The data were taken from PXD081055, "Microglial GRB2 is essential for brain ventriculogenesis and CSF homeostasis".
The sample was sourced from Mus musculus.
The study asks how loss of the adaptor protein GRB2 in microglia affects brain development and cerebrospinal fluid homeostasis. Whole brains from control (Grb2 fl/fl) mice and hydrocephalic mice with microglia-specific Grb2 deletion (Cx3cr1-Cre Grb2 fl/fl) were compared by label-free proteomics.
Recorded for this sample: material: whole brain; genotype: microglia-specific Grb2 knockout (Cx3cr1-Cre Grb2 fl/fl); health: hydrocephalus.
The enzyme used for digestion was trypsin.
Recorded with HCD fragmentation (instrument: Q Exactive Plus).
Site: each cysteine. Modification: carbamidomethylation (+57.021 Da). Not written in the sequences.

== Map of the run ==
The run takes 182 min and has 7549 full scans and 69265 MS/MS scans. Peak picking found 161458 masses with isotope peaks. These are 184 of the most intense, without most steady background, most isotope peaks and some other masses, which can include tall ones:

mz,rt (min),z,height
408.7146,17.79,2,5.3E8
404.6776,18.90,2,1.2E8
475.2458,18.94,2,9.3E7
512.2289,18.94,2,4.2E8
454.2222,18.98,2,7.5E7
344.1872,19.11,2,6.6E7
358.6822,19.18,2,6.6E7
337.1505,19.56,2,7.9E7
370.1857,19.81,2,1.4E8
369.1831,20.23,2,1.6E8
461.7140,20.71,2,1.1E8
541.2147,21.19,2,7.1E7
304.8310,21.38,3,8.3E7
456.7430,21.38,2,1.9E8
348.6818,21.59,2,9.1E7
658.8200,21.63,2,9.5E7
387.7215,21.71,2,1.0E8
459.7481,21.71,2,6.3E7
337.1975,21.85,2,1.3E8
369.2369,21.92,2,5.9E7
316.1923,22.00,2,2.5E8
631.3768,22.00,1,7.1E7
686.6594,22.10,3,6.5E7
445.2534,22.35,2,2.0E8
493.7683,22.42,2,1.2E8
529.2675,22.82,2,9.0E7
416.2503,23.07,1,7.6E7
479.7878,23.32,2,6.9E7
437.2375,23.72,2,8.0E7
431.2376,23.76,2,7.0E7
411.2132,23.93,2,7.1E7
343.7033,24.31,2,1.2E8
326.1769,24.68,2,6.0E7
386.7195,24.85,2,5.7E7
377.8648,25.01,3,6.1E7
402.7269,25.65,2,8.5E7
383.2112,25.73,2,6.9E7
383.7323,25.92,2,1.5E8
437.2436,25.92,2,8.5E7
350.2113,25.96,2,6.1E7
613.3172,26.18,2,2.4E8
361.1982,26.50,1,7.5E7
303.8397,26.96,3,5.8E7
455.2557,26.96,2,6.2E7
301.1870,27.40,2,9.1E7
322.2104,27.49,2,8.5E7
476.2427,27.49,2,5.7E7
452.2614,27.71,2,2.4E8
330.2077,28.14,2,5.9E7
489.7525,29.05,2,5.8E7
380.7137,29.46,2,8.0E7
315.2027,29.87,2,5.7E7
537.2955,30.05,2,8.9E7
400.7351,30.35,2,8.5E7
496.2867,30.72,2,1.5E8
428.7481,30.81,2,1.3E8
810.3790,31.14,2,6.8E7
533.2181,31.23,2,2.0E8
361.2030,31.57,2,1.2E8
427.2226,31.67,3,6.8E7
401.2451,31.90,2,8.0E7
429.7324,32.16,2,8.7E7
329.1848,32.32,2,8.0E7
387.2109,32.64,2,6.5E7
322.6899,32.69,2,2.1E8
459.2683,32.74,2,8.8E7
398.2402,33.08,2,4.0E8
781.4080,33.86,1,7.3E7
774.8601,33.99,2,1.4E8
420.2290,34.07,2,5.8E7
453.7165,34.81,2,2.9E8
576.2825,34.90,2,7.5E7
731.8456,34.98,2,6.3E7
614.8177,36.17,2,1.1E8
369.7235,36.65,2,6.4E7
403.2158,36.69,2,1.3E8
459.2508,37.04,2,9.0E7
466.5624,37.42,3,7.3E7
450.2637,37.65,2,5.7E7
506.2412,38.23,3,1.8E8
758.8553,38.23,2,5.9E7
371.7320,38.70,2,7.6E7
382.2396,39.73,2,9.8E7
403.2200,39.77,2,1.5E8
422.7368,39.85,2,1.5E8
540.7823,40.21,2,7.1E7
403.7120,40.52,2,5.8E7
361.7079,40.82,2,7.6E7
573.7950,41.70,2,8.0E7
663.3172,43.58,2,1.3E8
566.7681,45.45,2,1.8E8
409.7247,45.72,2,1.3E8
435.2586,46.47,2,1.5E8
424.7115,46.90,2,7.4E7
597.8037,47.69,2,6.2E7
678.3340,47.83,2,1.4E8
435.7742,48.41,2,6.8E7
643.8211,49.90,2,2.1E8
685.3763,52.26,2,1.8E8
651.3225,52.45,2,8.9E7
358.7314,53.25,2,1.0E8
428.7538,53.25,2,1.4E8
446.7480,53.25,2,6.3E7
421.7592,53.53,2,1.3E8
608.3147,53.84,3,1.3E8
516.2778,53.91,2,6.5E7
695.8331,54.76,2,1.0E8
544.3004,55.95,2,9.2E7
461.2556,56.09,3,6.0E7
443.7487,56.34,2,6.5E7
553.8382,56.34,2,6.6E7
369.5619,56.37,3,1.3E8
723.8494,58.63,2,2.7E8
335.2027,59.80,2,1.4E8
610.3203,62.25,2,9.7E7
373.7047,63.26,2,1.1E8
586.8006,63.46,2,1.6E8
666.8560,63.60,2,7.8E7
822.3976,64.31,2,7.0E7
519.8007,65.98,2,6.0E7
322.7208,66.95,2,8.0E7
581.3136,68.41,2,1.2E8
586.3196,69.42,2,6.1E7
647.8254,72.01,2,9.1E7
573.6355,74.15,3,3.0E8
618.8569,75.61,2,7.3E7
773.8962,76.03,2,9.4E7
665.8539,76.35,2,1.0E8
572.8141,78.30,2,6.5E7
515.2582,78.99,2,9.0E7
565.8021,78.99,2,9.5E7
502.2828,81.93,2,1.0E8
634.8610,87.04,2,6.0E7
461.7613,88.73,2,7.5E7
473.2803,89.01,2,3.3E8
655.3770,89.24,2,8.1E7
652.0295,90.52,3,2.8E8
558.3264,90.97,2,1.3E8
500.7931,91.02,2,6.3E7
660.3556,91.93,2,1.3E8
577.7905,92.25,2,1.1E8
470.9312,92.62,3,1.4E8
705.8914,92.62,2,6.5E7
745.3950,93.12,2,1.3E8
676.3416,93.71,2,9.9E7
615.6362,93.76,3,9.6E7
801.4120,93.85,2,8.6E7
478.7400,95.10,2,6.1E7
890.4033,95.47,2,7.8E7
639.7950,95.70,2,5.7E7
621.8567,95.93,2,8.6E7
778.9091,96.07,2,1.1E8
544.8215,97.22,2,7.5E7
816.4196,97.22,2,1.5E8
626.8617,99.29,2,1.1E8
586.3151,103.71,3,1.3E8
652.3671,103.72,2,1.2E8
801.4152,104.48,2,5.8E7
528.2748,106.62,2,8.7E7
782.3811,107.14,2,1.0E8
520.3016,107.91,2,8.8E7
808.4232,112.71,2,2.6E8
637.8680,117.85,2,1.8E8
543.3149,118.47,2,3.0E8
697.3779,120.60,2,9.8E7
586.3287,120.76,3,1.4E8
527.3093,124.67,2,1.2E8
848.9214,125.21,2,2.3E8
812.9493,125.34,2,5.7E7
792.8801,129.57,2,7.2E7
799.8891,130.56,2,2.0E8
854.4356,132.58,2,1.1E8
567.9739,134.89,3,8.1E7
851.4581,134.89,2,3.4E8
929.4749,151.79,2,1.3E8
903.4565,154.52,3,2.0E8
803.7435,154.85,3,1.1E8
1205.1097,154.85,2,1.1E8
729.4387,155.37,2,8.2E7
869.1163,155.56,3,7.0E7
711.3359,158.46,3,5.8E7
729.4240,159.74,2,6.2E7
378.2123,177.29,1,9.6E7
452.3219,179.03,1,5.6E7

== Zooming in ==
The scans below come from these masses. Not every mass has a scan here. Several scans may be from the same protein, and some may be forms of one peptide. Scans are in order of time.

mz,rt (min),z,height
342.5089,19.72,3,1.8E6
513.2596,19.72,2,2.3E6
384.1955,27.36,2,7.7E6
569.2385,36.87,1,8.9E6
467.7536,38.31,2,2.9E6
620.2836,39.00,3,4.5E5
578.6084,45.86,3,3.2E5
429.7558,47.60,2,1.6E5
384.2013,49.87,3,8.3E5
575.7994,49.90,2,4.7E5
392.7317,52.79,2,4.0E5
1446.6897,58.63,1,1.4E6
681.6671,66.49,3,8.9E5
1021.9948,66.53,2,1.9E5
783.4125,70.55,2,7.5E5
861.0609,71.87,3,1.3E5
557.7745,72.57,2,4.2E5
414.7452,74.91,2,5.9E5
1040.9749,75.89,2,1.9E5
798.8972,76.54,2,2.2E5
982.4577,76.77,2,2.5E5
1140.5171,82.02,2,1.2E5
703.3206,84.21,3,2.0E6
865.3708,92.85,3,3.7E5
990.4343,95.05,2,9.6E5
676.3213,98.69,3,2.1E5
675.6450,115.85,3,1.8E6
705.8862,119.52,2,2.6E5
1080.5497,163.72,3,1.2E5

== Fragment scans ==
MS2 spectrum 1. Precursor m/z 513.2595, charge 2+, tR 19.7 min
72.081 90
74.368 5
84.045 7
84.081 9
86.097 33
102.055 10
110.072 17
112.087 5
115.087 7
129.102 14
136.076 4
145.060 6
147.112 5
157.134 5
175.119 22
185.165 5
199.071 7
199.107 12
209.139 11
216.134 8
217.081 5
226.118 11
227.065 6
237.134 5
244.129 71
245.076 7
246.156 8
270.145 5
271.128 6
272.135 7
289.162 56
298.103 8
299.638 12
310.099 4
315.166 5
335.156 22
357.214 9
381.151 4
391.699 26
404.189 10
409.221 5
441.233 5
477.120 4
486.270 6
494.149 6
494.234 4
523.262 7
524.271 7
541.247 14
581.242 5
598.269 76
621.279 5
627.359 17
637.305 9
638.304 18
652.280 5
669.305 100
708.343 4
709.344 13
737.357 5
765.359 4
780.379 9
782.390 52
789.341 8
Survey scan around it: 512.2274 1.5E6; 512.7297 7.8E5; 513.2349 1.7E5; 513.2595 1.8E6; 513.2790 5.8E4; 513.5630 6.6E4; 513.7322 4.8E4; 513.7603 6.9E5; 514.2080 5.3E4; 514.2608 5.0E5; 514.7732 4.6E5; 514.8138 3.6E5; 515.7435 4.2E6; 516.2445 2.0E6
Best match: SGVLAGHDNR (99%)
Source protein: Guanine nucleotide-binding protein subunit beta-4 (Gnb4, P29387)
Annotation: y6 669.305; imm. V 72.081; y5 598.269; b3 244.129; y2 289.162; y7 782.390; imm. L/I 86.097; y7^2 391.699; y6^2 335.156; y1 175.119; imm. H 110.072; y4 541.247; y5^2 299.638; b3-H2O 226.118; y3 404.189; b4 357.214; a3 216.134; y2-NH3 272.135; b2 145.060; b8 737.357; y6-NH3 652.280; y8^2 441.233; imm. R-NH3 112.087; y5-NH3 581.242; y7-NH3 765.359; internal AGHD 381.151
Probable co-eluting peptide: EDAANNYAR [z=2] - b2 245.076; y2 246.156; y3 409.221; y4 523.262; y5 637.305; y6 708.343

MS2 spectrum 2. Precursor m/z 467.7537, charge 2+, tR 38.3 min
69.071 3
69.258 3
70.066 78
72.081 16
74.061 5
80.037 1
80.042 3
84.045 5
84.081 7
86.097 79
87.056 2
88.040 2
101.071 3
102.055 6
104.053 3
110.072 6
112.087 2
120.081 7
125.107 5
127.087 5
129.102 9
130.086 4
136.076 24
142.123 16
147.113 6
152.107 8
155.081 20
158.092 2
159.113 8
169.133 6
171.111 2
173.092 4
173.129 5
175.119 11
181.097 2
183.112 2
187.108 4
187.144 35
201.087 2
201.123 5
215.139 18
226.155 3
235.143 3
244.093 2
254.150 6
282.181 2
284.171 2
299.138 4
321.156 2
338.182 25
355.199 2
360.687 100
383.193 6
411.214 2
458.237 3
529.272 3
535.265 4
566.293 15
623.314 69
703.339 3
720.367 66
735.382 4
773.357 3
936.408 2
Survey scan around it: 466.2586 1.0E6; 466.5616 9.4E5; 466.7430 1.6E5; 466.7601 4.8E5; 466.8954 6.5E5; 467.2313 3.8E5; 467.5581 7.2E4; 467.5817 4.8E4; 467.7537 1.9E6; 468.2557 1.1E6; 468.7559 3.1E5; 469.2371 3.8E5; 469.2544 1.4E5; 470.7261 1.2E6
Best match: LTPGVEYR (99%)
Source protein: Tenascin (Tnc, Q80YX1)
Annotation: y6^2 360.687; imm. L/I 86.097; imm. P 70.066; y5 623.314; y6 720.367; a2 187.144; y2 338.182; imm. Y 136.076; internal PG 155.081; b2 215.139; imm. V 72.081; y4 566.293; y1 175.119; internal PGVE 383.193; internal PGV 254.150; imm. E 102.055; imm. E-H2O 84.045; imm. T 74.061; internal PG-CO 127.087; y6-NH3 703.339; y1-NH3 158.092; internal TPGV 355.199; y2-NH3 321.156; y7^2 411.214; imm. R-NH3 112.087

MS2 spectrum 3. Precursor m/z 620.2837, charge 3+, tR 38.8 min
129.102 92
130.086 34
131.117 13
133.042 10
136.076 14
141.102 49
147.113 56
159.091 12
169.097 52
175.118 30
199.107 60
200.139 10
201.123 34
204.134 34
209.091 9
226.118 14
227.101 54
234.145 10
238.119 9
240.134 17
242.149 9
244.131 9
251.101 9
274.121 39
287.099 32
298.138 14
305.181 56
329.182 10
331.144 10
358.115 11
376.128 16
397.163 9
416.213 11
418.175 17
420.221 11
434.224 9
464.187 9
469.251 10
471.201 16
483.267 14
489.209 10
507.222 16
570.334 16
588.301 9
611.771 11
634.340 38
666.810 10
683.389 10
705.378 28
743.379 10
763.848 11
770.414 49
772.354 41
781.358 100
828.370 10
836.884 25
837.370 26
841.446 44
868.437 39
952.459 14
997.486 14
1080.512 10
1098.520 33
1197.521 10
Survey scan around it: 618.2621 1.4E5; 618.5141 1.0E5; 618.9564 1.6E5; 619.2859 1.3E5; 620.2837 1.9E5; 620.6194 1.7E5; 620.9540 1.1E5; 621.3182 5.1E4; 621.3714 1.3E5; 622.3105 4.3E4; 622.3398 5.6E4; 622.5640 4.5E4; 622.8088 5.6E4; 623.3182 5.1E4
Best match: APEPN[Deamidated]NHTEYASIETGK (55%) / APEPNN[Deamidated]HTEYASIETGK (40%)
Source protein: Tyrosine-protein phosphatase non-receptor type substrate 1 (Sirpa, P97797)
Annotation for the first candidate: y14^2 781.358; y1-H2O 129.102; internal PE-CO 199.107; y1 147.113; y3 305.181; internal PE 227.101; b2 169.097; a2 141.102; y14-H2O^2 772.354; y8 868.437; y6 634.340; y1-NH3 130.086; y2 204.134; internal SI 201.123; y10 1098.520; y7 705.378; y15-NH3^2 837.370; b3 298.138; y9 997.486; imm. Y 136.076; y4-H2O 416.213; y12-NH3^2 666.810; b15^2 828.370; y10-H2O 1080.512; y4 434.224; internal PN[Deamidated]NH 464.187; internal PE-H2O 209.091

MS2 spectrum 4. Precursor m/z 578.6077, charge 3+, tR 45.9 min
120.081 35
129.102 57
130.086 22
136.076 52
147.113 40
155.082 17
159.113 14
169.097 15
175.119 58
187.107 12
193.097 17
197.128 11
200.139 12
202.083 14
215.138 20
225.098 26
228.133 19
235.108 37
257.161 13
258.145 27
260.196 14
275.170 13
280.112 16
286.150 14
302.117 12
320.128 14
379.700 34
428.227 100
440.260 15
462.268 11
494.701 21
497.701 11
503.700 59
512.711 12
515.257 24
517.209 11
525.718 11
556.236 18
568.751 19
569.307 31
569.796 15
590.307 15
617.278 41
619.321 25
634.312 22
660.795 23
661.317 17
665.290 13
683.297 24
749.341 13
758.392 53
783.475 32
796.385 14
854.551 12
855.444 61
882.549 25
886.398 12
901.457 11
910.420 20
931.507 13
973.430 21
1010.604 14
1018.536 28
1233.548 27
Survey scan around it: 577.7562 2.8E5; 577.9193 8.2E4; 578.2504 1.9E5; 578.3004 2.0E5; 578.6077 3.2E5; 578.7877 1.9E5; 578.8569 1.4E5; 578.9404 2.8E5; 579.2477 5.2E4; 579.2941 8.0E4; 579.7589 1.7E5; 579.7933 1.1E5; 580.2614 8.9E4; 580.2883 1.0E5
Best match: VSNLSPYSHDGDSLSR (99%)
Source protein: Membrane-associated phosphatidylinositol transfer protein 1 (Pitpnm1, O35954)
Annotation: y1 175.119; imm. Y 136.076; y11^2 617.278; y11 1233.548; y12^2 660.795; y6 634.312; y9 973.430; y10^2 568.751; b2-H2O 169.097; a2 159.113; y7 749.341; y8 886.398; b2 187.107; y4 462.268

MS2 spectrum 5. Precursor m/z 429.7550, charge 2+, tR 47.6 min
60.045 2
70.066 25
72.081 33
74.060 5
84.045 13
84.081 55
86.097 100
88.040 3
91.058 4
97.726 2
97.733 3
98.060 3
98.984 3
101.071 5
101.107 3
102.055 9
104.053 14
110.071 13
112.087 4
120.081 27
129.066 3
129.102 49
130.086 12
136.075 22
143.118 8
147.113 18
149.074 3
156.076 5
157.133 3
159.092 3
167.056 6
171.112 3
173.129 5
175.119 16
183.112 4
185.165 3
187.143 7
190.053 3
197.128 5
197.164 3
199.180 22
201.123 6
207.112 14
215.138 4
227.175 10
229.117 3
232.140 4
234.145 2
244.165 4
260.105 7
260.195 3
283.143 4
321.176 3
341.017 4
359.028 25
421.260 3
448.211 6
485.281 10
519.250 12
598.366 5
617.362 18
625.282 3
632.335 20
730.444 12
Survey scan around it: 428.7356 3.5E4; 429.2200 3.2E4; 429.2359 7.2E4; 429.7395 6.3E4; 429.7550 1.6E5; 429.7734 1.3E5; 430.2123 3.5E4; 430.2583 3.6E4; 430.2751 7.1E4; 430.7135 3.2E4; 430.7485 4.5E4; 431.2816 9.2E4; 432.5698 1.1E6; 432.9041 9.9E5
Best match: LLLASEGR (98%)
Source protein: MKIAA4127 protein (Bltp3a, Q570Z6)
Annotation: imm. L/I 86.097; a2 199.180; y6 632.335; y1 175.119; imm. E-H2O 84.045; y5 519.250; b2 227.175; imm. E 102.055; y4 448.211; y2 232.140; imm. R-NH3 112.087; imm. S 60.045

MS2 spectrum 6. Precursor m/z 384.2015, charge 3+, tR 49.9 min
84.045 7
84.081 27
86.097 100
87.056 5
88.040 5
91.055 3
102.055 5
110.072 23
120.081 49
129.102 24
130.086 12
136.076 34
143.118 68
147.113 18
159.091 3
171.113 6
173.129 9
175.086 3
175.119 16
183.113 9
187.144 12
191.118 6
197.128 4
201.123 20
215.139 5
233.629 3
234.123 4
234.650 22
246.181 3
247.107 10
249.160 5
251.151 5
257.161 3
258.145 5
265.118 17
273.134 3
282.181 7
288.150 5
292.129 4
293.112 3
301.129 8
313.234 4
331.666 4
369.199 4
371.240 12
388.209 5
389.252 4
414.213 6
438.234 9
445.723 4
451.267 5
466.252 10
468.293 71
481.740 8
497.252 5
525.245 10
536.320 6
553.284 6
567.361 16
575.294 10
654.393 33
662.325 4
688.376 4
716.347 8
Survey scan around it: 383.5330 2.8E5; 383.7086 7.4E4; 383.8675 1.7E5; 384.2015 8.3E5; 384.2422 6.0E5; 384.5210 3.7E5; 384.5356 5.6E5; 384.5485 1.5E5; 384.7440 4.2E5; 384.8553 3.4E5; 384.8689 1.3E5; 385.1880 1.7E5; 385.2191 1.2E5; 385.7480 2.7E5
Best match: GIEYLHYQK (99%)
Source protein: Calcium/calmodulin-dependent protein kinase kinase 2 (Camkk2, Q8C078)
Annotation: imm. L/I 86.097; a2 143.118; imm. Y 136.076; imm. K-NH3 84.081; y1-H2O 129.102; imm. H 110.072; y1 147.113; y1-NH3 130.086; y4 575.294; y3 438.234; y7-H2O^2 481.740; imm. E-H2O 84.045; b2 171.113; internal YLH 414.213; y4^2 288.150; imm. E 102.055; y2-NH3 258.145; y5 688.376; y2-H2O 257.161
Probable co-eluting peptide: ISVPPVR [z=2] - y1 175.119; b2 201.123; y3 371.240; y4 468.293; y5 567.361; y6 654.393

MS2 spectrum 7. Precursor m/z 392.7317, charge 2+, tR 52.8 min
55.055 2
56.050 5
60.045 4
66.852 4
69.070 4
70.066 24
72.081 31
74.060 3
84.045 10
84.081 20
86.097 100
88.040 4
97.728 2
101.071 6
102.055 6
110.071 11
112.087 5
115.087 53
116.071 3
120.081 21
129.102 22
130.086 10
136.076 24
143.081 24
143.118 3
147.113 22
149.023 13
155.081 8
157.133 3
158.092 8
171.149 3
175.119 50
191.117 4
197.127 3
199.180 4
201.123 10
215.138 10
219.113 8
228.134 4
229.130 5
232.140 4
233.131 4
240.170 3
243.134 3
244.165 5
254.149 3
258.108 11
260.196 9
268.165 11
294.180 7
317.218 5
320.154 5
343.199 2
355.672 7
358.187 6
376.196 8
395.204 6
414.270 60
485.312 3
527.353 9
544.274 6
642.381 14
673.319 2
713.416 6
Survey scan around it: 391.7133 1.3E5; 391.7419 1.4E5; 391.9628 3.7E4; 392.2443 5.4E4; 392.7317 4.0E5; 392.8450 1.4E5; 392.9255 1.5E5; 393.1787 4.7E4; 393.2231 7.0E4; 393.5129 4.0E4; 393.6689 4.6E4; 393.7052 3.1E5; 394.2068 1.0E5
Best match: AADIPGLK (99%)
Source protein: Tenascin (Tnc, Q80YX1)
Annotation: imm. L/I 86.097; y4 414.270; a2 115.087; b2 143.081; imm. P 70.066; y1 147.113; y1-H2O 129.102; imm. K-NH3 84.081; y6 642.381; internal IPG 268.165; b3 258.108; y1-NH3 130.086; y5 527.353; y2 260.196; internal PG 155.081; y7 713.416; y3 317.218; imm. D 88.040

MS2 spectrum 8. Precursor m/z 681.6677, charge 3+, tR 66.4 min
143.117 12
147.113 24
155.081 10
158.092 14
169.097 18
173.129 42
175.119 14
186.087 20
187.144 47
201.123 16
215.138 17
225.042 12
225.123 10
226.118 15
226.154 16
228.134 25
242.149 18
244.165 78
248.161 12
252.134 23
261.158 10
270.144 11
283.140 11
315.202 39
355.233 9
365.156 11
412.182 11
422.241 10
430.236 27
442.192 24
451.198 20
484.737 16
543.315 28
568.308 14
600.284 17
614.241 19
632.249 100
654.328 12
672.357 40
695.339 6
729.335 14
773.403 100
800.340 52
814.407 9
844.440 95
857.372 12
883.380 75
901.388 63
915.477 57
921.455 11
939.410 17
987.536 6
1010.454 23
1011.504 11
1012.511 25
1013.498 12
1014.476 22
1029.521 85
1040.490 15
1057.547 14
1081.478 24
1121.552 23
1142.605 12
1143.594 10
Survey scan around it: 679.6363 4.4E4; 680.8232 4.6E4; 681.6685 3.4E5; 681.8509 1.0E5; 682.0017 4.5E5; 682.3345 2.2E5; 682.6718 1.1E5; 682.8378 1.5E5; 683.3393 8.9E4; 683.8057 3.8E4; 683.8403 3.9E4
Best match: GDKESDPATINAATEIDAPK (99%)
Source protein: Tenascin (Tnc, Q80YX1)
Annotation: y7 773.403; b6 632.249; y8 844.440; y10 1029.521; y2 244.165; b9-H2O 883.380; b9 901.388; y9 915.477; b8 800.340; internal TI-CO 187.144; y6 672.357; y3 315.202; y5 543.315; internal IN 228.134; y1 147.113; b9-H2O^2 442.192; internal PAT-H2O 252.134; b10 1014.476; internal NA 186.087; b9^2 451.198; b6-H2O 614.241; internal PA 169.097; b12^2 600.284; internal TI 215.138; y2-H2O 226.154; internal NA-CO 158.092; internal PATINA 568.308; y11 1142.605; y10-H2O 1011.504; b7^2 365.156; internal PAT 270.144; b3-H2O 283.140; b4-H2O 412.182

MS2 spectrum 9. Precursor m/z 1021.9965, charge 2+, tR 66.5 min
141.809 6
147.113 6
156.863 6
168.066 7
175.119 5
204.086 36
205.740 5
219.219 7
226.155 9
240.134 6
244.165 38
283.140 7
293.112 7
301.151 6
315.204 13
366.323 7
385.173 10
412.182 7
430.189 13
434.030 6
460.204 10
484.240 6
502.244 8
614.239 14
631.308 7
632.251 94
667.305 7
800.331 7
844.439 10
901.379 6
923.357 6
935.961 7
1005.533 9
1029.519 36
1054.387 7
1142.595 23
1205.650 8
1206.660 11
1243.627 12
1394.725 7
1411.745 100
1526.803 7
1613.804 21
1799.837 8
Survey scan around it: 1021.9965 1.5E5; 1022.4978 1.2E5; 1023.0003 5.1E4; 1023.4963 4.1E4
The same neutral mass as scan 8, at another charge and at about the same time. Shared peaks include scan 8's b8, b9, y1, y2, y3, y8, y10 and y11.
Best match: GDKESDPATINAATEIDAPK (99%)
Source protein: Tenascin (Tnc, Q80YX1)
Annotation: y14 1411.745; b6 632.251; y2 244.165; y10 1029.519; y11 1142.595; y16 1613.804; b6-H2O 614.239; y3 315.204; b4 430.189; internal DPAT 385.173; y8 844.439; internal DKES 460.204; y2-H2O 226.155; b18 1799.837; b4-H2O 412.182; y14-NH3 1394.725; b3-H2O 283.140; y18^2 935.961; b8 800.331; b3 301.151; y1 147.113; b9 901.379

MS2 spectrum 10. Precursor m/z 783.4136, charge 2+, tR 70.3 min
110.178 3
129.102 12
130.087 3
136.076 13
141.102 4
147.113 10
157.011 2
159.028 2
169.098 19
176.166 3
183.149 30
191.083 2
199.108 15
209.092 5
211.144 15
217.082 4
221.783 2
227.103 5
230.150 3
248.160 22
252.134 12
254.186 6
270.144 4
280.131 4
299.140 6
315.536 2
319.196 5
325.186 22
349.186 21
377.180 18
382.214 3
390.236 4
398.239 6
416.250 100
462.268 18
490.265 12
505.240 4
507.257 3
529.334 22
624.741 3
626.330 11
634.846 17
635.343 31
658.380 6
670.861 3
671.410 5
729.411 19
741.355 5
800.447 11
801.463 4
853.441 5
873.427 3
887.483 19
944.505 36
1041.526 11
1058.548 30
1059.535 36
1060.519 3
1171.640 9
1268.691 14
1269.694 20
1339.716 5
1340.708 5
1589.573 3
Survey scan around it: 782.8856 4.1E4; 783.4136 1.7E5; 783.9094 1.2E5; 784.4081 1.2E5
Best match: EPAPLNGSAAELPATK (99%)
Source protein: Paralemmin-1 (Palm, Q9Z0P4)
Annotation: y4 416.250; y10 944.505; internal PL-CO 183.149; y11 1058.548; internal PLN 325.186; y5 529.334; y2 248.160; y13 iso1 1269.694; y9 887.483; internal PA 169.098; y7 729.411; b4-H2O 377.180; y13^2 634.846; a2 199.108; internal PL 211.144; y13 1268.691; b5-H2O 490.265; y1-H2O 129.102; y8 800.447; y11-NH3 1041.526; y13-NH3^2 626.330; y1 147.113; y12 1171.640; y6 658.380; y4-H2O 398.239; y14 1339.716; y3 319.196; b2-H2O 209.092; b2 227.103; a3 270.144; internal PA-CO 141.102; b3-H2O 280.131; y2-H2O 230.150; y1-NH3 130.087

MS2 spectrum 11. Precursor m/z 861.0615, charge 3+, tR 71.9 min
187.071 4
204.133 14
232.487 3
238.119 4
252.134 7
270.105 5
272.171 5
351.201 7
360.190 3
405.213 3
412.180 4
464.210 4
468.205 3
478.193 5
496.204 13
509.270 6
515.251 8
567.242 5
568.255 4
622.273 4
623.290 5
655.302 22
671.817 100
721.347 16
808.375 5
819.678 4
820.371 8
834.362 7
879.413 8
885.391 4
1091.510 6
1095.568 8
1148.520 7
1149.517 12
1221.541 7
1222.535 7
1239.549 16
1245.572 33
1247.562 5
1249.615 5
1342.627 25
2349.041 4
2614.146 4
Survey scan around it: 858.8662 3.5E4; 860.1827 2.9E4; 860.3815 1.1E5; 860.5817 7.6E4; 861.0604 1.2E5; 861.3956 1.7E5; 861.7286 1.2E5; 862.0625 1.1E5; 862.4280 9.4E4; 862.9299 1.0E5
Best match: PGTSTAGTPDGPEAPPGPDASPDASFGK (90%)
Source protein: Membrane-associated phosphatidylinositol transfer protein 1 (Pitpnm1, O35954)
Annotation: y14^2 671.817; y13 1245.572; y14 1342.627; b8-H2O 655.302; y7 721.347; b14 1239.549; y2 204.133; internal PDGPE 496.204; y9 879.413; y17^2 820.371; b6 515.251; y3 351.201; internal PPG 252.134; b14-H2O iso1 1222.535; y12 1148.520; b14-H2O 1221.541; y5 509.270; y11 1091.510; y8 808.375; y13^2 623.290; internal PDG 270.105; internal PDGPEA 567.242; internal DA 187.071; b10 885.391; internal PPGPD 464.210; b3-H2O 238.119; internal PDASP 468.205

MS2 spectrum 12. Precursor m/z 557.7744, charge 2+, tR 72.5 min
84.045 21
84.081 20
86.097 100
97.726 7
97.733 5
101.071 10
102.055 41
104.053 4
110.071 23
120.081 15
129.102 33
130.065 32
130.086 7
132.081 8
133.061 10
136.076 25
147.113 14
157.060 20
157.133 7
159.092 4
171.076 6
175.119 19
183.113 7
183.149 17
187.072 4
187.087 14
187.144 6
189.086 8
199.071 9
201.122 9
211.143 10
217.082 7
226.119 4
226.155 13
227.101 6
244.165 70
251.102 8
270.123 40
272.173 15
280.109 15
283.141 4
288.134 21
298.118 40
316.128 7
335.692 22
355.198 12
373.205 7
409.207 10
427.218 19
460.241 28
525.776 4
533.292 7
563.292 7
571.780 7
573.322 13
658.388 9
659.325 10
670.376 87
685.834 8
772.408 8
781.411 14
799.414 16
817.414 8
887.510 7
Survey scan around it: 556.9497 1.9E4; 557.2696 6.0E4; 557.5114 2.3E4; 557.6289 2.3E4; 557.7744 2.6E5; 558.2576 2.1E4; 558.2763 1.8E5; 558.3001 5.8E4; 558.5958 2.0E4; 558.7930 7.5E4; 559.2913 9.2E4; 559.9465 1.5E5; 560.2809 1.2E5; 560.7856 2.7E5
Best match: EWEPLSEPK (99%)
Source protein: Calcium/calmodulin-dependent protein kinase kinase 2 (Camkk2, Q8C078)
Annotation: imm. L/I 86.097; y6 670.376; y2 244.165; a1 102.055; b2-H2O 298.118; y1-H2O 129.102; y4 460.241; y6^2 335.692; imm. E-H2O 84.045; a2 288.134; imm. K-NH3 84.081; internal EPLS 427.218; internal PL-CO 183.149; y7 799.414; y1 147.113; y7-H2O 781.411; y5 573.322; y2-H2O 226.155; y3-H2O 355.198; internal PL 211.143; internal LS 201.122; internal SE-H2O 199.071; internal SE-CO 189.086; y3 373.205; internal SE 217.082; y1-NH3 130.086; b2 316.128; internal LS-H2O 183.113; internal EP 227.101; imm. W 159.092

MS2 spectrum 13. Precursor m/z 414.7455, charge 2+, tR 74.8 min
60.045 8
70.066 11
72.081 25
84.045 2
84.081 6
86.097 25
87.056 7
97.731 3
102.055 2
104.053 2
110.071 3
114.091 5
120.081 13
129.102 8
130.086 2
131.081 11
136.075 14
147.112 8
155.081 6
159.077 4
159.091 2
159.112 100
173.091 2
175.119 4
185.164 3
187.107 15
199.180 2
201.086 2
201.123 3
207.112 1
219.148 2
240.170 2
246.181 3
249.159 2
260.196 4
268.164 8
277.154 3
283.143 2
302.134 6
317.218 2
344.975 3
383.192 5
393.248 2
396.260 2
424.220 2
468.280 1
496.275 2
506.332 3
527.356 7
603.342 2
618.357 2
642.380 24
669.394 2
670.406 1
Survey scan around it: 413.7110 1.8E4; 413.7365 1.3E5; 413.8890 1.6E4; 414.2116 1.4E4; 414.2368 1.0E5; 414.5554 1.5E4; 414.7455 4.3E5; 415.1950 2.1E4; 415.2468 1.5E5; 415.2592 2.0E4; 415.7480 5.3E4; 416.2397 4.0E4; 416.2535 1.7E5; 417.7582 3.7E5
Best match: SVDLPGLK (99%)
Source protein: Tenascin (Tnc, Q80YX1)
Annotation: a2 159.112; imm. L/I 86.097; imm. V 72.081; y6 642.380; b2 187.107; imm. P 70.066; internal LPG 268.164; y1 147.112; y1-H2O 129.102; a1 60.045; y5 527.356; b3 302.134; imm. K-NH3 84.081; internal PG 155.081; internal DLPG 383.192; y2 260.196; y1-NH3 130.086; y3 317.218; y4-H2O 396.260

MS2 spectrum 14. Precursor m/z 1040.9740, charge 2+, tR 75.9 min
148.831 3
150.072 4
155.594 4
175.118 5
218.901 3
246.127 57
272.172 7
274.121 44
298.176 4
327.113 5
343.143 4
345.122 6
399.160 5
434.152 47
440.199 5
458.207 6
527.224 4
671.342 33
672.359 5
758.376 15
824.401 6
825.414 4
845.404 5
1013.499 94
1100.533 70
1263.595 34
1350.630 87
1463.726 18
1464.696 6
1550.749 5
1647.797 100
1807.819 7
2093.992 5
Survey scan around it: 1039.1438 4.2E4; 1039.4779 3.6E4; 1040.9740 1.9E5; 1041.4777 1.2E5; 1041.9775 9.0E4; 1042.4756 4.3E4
Best match: CICPSLSYSPASSPQSSPR (99%)
Source protein: Calcium/calmodulin-dependent protein kinase kinase 2 (Camkk2, Q8C078)
Annotation: y16 1647.797; y10 1013.499; y13 1350.630; y11 1100.533; a2 246.127; b3 434.152; b2 274.121; y12 1263.595; y6 671.342; y14 1463.726; y7 758.376; y17 1807.819; y2 272.172; y16^2 824.401; internal CPS 345.122; internal ICPS 458.207; internal CPS-H2O 327.113; y1 175.118; y15 1550.749; y8 845.404; internal PSL 298.176

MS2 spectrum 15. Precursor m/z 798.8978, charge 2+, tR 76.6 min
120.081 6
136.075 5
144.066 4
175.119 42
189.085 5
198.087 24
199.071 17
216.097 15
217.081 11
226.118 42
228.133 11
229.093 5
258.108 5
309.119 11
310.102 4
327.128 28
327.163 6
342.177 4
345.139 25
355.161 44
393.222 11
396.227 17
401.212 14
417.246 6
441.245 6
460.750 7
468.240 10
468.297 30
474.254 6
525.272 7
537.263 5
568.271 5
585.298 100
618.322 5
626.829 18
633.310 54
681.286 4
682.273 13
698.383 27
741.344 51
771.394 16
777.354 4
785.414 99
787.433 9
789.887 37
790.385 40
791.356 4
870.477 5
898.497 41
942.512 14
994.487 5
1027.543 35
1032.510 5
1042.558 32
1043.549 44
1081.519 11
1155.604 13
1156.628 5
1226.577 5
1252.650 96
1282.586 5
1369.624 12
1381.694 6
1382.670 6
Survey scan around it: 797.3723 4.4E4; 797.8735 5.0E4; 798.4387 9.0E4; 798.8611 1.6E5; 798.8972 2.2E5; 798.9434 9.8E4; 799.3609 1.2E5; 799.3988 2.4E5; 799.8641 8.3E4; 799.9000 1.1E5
Best match: QSEPQEISLPSPER (99%)
Source protein: Tenascin (Tnc, Q80YX1)
Annotation: y5 585.298; y7 785.414; y11 1252.650; internal EPQ 355.161; internal PQ 226.118; y1 175.119; y8 898.497; p-NH3^2 790.385; p-H2O^2 789.887; y9 1027.543; b3-H2O 327.128; y6 698.383; b3 345.139; b2-H2O 198.087; y11^2 626.829; b2-NH3 199.071; b2 216.097; y3 401.212; y10 1155.604; b6-NH3 682.273; internal SE 217.081; y12 1381.694; internal QE 258.108; internal SE-CO 189.085; y5-NH3 568.271; b9-H2O 994.487; b6-H2O 681.286

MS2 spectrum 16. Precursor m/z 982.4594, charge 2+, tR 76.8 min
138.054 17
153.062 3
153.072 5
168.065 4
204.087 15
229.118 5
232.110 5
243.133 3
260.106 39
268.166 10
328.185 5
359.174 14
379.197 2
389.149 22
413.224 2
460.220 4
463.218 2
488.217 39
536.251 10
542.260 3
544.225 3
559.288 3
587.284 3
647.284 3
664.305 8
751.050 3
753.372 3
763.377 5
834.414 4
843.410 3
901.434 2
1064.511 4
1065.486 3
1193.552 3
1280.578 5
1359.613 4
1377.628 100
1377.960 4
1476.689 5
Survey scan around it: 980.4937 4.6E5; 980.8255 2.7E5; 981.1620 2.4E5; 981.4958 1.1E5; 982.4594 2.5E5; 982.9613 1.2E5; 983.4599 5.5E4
Best match: VCVEVPSETEAVQGNSMK (99%)
Source protein: Sodium channel regulatory subunit beta-3 (Scn3b, Q8BHK2)
Annotation: y13 1377.628; b2 260.106; b4 488.217; internal CVE 389.149; b3 359.174; y5 536.251; y6 664.305; y12 1280.578; internal VEV 328.185; y14 1476.689; a2 232.110; internal VE 229.118; y7 763.377; y10 1064.511; y13-H2O 1359.613; a4 460.220; y8 834.414; a5 559.288; b5 587.284; y11 1193.552; internal PSETE 544.225; y6-NH3 647.284

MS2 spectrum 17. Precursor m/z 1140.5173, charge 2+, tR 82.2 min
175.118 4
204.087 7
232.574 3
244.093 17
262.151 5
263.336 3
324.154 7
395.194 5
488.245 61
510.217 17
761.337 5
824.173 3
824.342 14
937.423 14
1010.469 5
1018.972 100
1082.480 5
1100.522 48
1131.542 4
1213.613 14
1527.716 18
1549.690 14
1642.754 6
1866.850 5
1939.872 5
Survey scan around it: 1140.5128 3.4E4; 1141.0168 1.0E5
Best match: DQPPEADGQELPLEASDPESR (99%)
Source protein: Calcium/calmodulin-dependent protein kinase kinase 2 (Camkk2, Q8C078)
Annotation: y19^2 1018.972; y4 488.245; y10 1100.522; y14 1527.716; internal PPEAD 510.217; b2 244.093; y11 1213.613; internal PPE 324.154; y15 1642.754; y19-NH3^2 1010.469; y2 262.151; y18 1939.872; y7 761.337; internal PPEA 395.194; y1 175.118

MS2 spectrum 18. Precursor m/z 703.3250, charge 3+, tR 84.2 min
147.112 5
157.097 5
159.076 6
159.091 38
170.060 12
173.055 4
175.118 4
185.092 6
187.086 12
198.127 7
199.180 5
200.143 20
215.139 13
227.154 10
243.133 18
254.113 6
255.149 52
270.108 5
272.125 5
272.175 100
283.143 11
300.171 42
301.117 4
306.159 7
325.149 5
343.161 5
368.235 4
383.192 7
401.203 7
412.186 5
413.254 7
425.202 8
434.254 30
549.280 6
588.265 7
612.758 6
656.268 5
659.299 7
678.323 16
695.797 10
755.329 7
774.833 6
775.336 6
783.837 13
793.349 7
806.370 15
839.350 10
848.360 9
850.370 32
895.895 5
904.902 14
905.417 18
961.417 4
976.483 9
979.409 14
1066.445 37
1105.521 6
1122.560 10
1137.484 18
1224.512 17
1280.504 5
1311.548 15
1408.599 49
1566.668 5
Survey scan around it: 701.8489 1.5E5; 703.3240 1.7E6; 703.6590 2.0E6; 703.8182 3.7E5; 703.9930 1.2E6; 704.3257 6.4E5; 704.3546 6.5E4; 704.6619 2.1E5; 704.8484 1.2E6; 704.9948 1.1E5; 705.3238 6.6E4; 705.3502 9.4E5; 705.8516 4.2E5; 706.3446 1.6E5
Best match: WLLEGTPSSASEGDEDMRK (99%)
Source protein: Paralemmin-1 (Palm, Q9Z0P4)
Annotation: a2 272.175; y13 1408.599; b2 300.171; imm. W 159.091; y9 1066.445; y7 850.370; y3 434.254; internal LE 243.133; y10 1137.484; y11 1224.512; y5 678.323; y12 1311.548; y17^2 904.902; y8 979.409; internal LE-CO 215.139; y15^2 783.837; y16-H2O^2 839.350; y13-H2O^2 695.797; y16^2 848.360; b3 413.254; internal LEGT 401.203; y14^2 755.329; y6 793.349; y4 549.280; y11^2 612.758; y6-H2O 775.336; internal PSS-H2O 254.113; y15-H2O^2 774.833; internal PS 185.092; internal GT 159.076; y15 1566.668; y17-H2O^2 895.895; internal PS-CO 157.097; internal GTPS 343.161; internal PSS 272.125; y1 147.112; internal GD 173.055

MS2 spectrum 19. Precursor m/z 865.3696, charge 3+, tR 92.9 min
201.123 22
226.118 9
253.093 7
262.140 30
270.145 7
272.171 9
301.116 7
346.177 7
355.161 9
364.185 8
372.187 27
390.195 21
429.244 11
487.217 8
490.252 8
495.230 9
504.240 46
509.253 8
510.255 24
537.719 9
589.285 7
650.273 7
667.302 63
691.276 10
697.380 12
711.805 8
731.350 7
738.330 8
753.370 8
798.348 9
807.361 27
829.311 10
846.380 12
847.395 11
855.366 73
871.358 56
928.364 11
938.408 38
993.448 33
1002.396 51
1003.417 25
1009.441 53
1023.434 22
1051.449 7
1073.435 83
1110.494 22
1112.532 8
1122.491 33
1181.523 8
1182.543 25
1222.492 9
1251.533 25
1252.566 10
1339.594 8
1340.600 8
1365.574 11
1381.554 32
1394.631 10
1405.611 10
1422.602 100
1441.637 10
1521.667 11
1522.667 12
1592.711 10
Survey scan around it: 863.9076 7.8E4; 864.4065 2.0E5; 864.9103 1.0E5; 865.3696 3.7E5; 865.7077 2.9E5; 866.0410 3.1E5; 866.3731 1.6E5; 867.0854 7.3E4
Best match: VTYMVHDFEEGGGVAM[Oxidation]GMYNQDK (90%) / VTYMVHDFEEGGGVAMGM[Oxidation]YNQDK (10%)
Source protein: Isocitrate dehydrogenase [NADP] cytoplasmic (Idh1, O88844)
Annotation for the first candidate: b13 1422.602; y9 1073.435; y7 855.366; y5 667.302; y9-CH4SO 1009.441; y8 1002.396; y4 504.240; y8-CH4SO 938.408; b8 993.448; b9 1122.491; y2 262.140; y3-H2O 372.187; b10 1251.533; b2 201.123; y3 390.195; b14 iso1 1522.667; b7 846.380; b14 1521.667; b12 1365.574; b15 1592.711; y6 798.348; b4 495.230; b3 364.185; y4-NH3 487.217; b13^2 711.805; b3-H2O 346.177; y5-NH3 650.273; b6 731.350; internal HD 253.093; internal EGGG 301.116

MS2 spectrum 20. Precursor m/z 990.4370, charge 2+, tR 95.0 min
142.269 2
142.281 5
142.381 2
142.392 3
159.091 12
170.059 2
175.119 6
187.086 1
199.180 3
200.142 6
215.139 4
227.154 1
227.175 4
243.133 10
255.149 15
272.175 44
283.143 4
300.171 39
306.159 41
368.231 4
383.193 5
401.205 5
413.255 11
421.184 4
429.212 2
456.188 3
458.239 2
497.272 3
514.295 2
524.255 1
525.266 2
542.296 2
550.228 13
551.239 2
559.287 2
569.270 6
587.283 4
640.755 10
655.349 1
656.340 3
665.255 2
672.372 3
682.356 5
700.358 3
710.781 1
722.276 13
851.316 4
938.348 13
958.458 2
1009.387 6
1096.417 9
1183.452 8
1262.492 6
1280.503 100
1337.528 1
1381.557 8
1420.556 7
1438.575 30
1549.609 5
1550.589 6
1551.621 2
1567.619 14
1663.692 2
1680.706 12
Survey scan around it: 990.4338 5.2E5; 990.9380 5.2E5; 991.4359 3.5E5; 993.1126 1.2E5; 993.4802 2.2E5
Compared with scan 18, this peptide measures about 128.09 Da lighter. Recurring here: scan 18's b2 and b3. Moved by the same mass: that scan's y3 to 306.159 (y2 here), y4 to 421.184 (y3 here), y5 to 550.228 (y4 here), y6 to 665.255 (y5 here), y7 to 722.276 (y6 here).
Best match: WLLEGTPSSASEGDEDMR (99%)
Source protein: Paralemmin-1 (Palm, Q9Z0P4)
Annotation: y12 1280.503; a2 272.175; y2 306.159; b2 300.171; y14 1438.575; y15 1567.619; y6 722.276; y4 550.228; y8 938.348; y16 1680.706; imm. W 159.091; b3 413.255; y12^2 640.755; internal LE 243.133; y10 1096.417; y11 1183.452; y13 1381.557; y14-H2O 1420.556; y1 175.119; y9 1009.387; y12-H2O 1262.492; y15-NH3 1550.589; y15-H2O 1549.609; internal LEGT 401.205; b6-H2O 682.356; y3 421.184; internal LE-CO 215.139; internal LL 227.175; y7 851.316; b6 700.358; a6 672.372; internal LL-CO 199.180; b4 542.296; y5 665.255; y14-H2O^2 710.781

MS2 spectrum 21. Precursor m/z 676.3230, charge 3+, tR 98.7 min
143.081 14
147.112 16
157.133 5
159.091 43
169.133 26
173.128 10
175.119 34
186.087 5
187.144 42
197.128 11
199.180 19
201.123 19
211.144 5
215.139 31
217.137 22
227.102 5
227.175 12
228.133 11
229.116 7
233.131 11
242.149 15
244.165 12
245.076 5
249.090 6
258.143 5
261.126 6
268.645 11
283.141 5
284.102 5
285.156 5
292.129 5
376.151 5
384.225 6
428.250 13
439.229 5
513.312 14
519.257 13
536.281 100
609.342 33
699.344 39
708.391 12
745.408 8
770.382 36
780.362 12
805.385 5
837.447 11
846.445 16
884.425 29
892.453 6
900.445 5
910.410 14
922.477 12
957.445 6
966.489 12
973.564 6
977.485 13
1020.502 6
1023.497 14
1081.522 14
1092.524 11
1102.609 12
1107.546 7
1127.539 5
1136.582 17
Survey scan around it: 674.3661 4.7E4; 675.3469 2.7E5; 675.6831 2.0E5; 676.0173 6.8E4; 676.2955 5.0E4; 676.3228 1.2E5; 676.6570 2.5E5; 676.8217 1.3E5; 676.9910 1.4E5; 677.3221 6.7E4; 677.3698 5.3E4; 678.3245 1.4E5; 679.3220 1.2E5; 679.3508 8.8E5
Best match: AALQVEEESWNAYPYTR (99%)
Source protein: Membrane-associated phosphatidylinositol transfer protein 1 (Pitpnm1, O35954)
Annotation: y4 536.281; imm. W 159.091; y5 699.344; y6 770.382; y1 175.119; y7 884.425; b2 143.081; y4-NH3 519.257; y4^2 268.645; b4 384.225; b9 957.445; y3 439.229

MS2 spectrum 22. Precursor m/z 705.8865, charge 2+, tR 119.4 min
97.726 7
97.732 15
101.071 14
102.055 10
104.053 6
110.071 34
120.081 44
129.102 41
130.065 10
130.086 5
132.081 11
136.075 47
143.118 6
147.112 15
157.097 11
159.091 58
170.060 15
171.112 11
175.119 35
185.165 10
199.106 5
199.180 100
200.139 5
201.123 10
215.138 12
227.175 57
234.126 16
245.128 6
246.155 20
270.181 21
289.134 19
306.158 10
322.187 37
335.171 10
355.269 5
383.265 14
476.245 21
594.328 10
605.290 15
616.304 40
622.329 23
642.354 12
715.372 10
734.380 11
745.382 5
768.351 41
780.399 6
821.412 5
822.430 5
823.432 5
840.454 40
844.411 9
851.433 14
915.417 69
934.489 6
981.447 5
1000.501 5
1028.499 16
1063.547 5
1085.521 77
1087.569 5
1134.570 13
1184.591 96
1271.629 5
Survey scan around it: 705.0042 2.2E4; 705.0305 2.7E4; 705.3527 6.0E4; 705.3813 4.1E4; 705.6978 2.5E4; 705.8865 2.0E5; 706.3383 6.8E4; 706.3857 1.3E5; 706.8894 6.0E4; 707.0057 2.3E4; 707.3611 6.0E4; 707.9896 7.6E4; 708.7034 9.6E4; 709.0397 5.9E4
Best match: IIVGLFYETEAR (99%)
Source protein: Gamma-aminobutyric acid type B receptor subunit 1 (Gabbr1, Q9WV18)
Annotation: a2 199.180; y10 1184.591; y9 1085.521; y7 915.417; b2 227.175; imm. Y 136.075; imm. F 120.081; y6 768.351; internal VG-CO 129.102; y1 175.119; internal IVG 270.181; y4 476.245; y2 246.155; y8 1028.499; y5 605.290; b4 383.265; internal VG 157.097; internal GL 171.112; imm. E 102.055; internal GL-CO 143.118; a4 355.269
Probable co-eluting peptide: WFNGQPIHAELSPVTDFR [z=3] - y2 322.187; y6 734.380; y7 821.412; y10 1134.570; y11 1271.629

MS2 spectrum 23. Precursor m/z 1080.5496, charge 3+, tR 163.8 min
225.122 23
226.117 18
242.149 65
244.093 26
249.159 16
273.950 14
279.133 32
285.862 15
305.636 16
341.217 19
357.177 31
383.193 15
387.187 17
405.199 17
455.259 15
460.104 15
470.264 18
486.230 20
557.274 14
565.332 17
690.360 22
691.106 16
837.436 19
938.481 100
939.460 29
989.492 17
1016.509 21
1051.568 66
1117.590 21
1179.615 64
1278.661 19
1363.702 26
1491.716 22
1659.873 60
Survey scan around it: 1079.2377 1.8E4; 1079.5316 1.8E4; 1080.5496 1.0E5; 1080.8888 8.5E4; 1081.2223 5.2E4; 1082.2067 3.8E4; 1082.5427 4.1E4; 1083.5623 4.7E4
Best match: LQDLEVANQTLKDEYDALQITFTALEEK via the M+1 peak (75%) / LQDLEVAN[Deamidated]QTLKDEYDALQITFTALEEK (10%)
Source protein: Autophagy-related protein 16-1 (Atg16l1, Q8C0J2)
Annotation for the first candidate: y8 938.481; y9 1051.568; b2 242.149; y10 1179.615; b3 357.177; internal QD 244.093; b2-NH3 225.122; y6 690.360; y7 837.436; b4 470.264; y3-H2O 387.187; y3 405.199

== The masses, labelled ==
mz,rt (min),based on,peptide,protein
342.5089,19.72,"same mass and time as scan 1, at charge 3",SGVLAGHDNR,Gnb4
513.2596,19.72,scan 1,SGVLAGHDNR,Gnb4
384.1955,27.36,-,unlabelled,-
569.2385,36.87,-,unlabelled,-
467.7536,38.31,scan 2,LTPGVEYR,Tnc
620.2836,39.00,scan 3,APEPN[Deamidated]NHTEYASIETGK (site uncertain),Sirpa
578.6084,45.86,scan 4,VSNLSPYSHDGDSLSR,Pitpnm1
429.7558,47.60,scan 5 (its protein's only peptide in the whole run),LLLASEGR,Bltp3a (rests on one peptide)
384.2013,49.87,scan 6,GIEYLHYQK,Camkk2
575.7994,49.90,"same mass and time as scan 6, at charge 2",GIEYLHYQK,Camkk2
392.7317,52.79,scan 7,AADIPGLK,Tnc
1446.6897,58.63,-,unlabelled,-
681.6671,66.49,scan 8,GDKESDPATINAATEIDAPK,Tnc
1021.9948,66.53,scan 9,GDKESDPATINAATEIDAPK,Tnc
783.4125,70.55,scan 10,EPAPLNGSAAELPATK,Palm
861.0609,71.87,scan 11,PGTSTAGTPDGPEAPPGPDASPDASFGK,Pitpnm1
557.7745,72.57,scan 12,EWEPLSEPK,Camkk2
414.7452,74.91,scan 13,SVDLPGLK,Tnc
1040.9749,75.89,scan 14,CICPSLSYSPASSPQSSPR,Camkk2
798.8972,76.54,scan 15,QSEPQEISLPSPER,Tnc
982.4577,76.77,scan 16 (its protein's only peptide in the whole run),VCVEVPSETEAVQGNSMK,Scn3b (rests on one peptide)
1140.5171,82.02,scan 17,DQPPEADGQELPLEASDPESR,Camkk2
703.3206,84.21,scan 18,WLLEGTPSSASEGDEDMRK,Palm
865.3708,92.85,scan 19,VTYMVHDFEEGGGVAM[Oxidation]GMYNQDK (site uncertain),Idh1
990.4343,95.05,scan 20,WLLEGTPSSASEGDEDMR,Palm
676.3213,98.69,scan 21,AALQVEEESWNAYPYTR,Pitpnm1
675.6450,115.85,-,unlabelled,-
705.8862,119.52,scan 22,IIVGLFYETEAR,Gabbr1
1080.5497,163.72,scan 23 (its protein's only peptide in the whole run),LQDLEVANQTLKDEYDALQITFTALEEK via the M+1 peak (uncertain),Atg16l1 (rests on one peptide)

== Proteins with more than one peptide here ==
- Scans 2, 7, 8, 9, 13 and 15: 5 peptides of Tenascin (Tnc, Q80YX1). These scans cover residues 970-989, 1128-1135, 1219-1226, 1569-1582 and 1678-1685 of its 2110 residues.
- Scans 4, 11 and 21: 3 peptides of Membrane-associated phosphatidylinositol transfer protein 1 (Pitpnm1, O35954). These scans cover residues 80-96, 280-307 and 493-508 of its 1243 residues.
- Scans 6, 12, 14 and 17: 4 peptides of Calcium/calmodulin-dependent protein kinase kinase 2 (Camkk2, Q8C078). These scans cover residues 70-90, 121-139, 299-307 and 524-532 of its 588 residues.
- Scans 10, 18 and 20: 3 peptides of Paralemmin-1 (Palm, Q9Z0P4). These scans cover residues 54-72 and 338-353 of its 383 residues.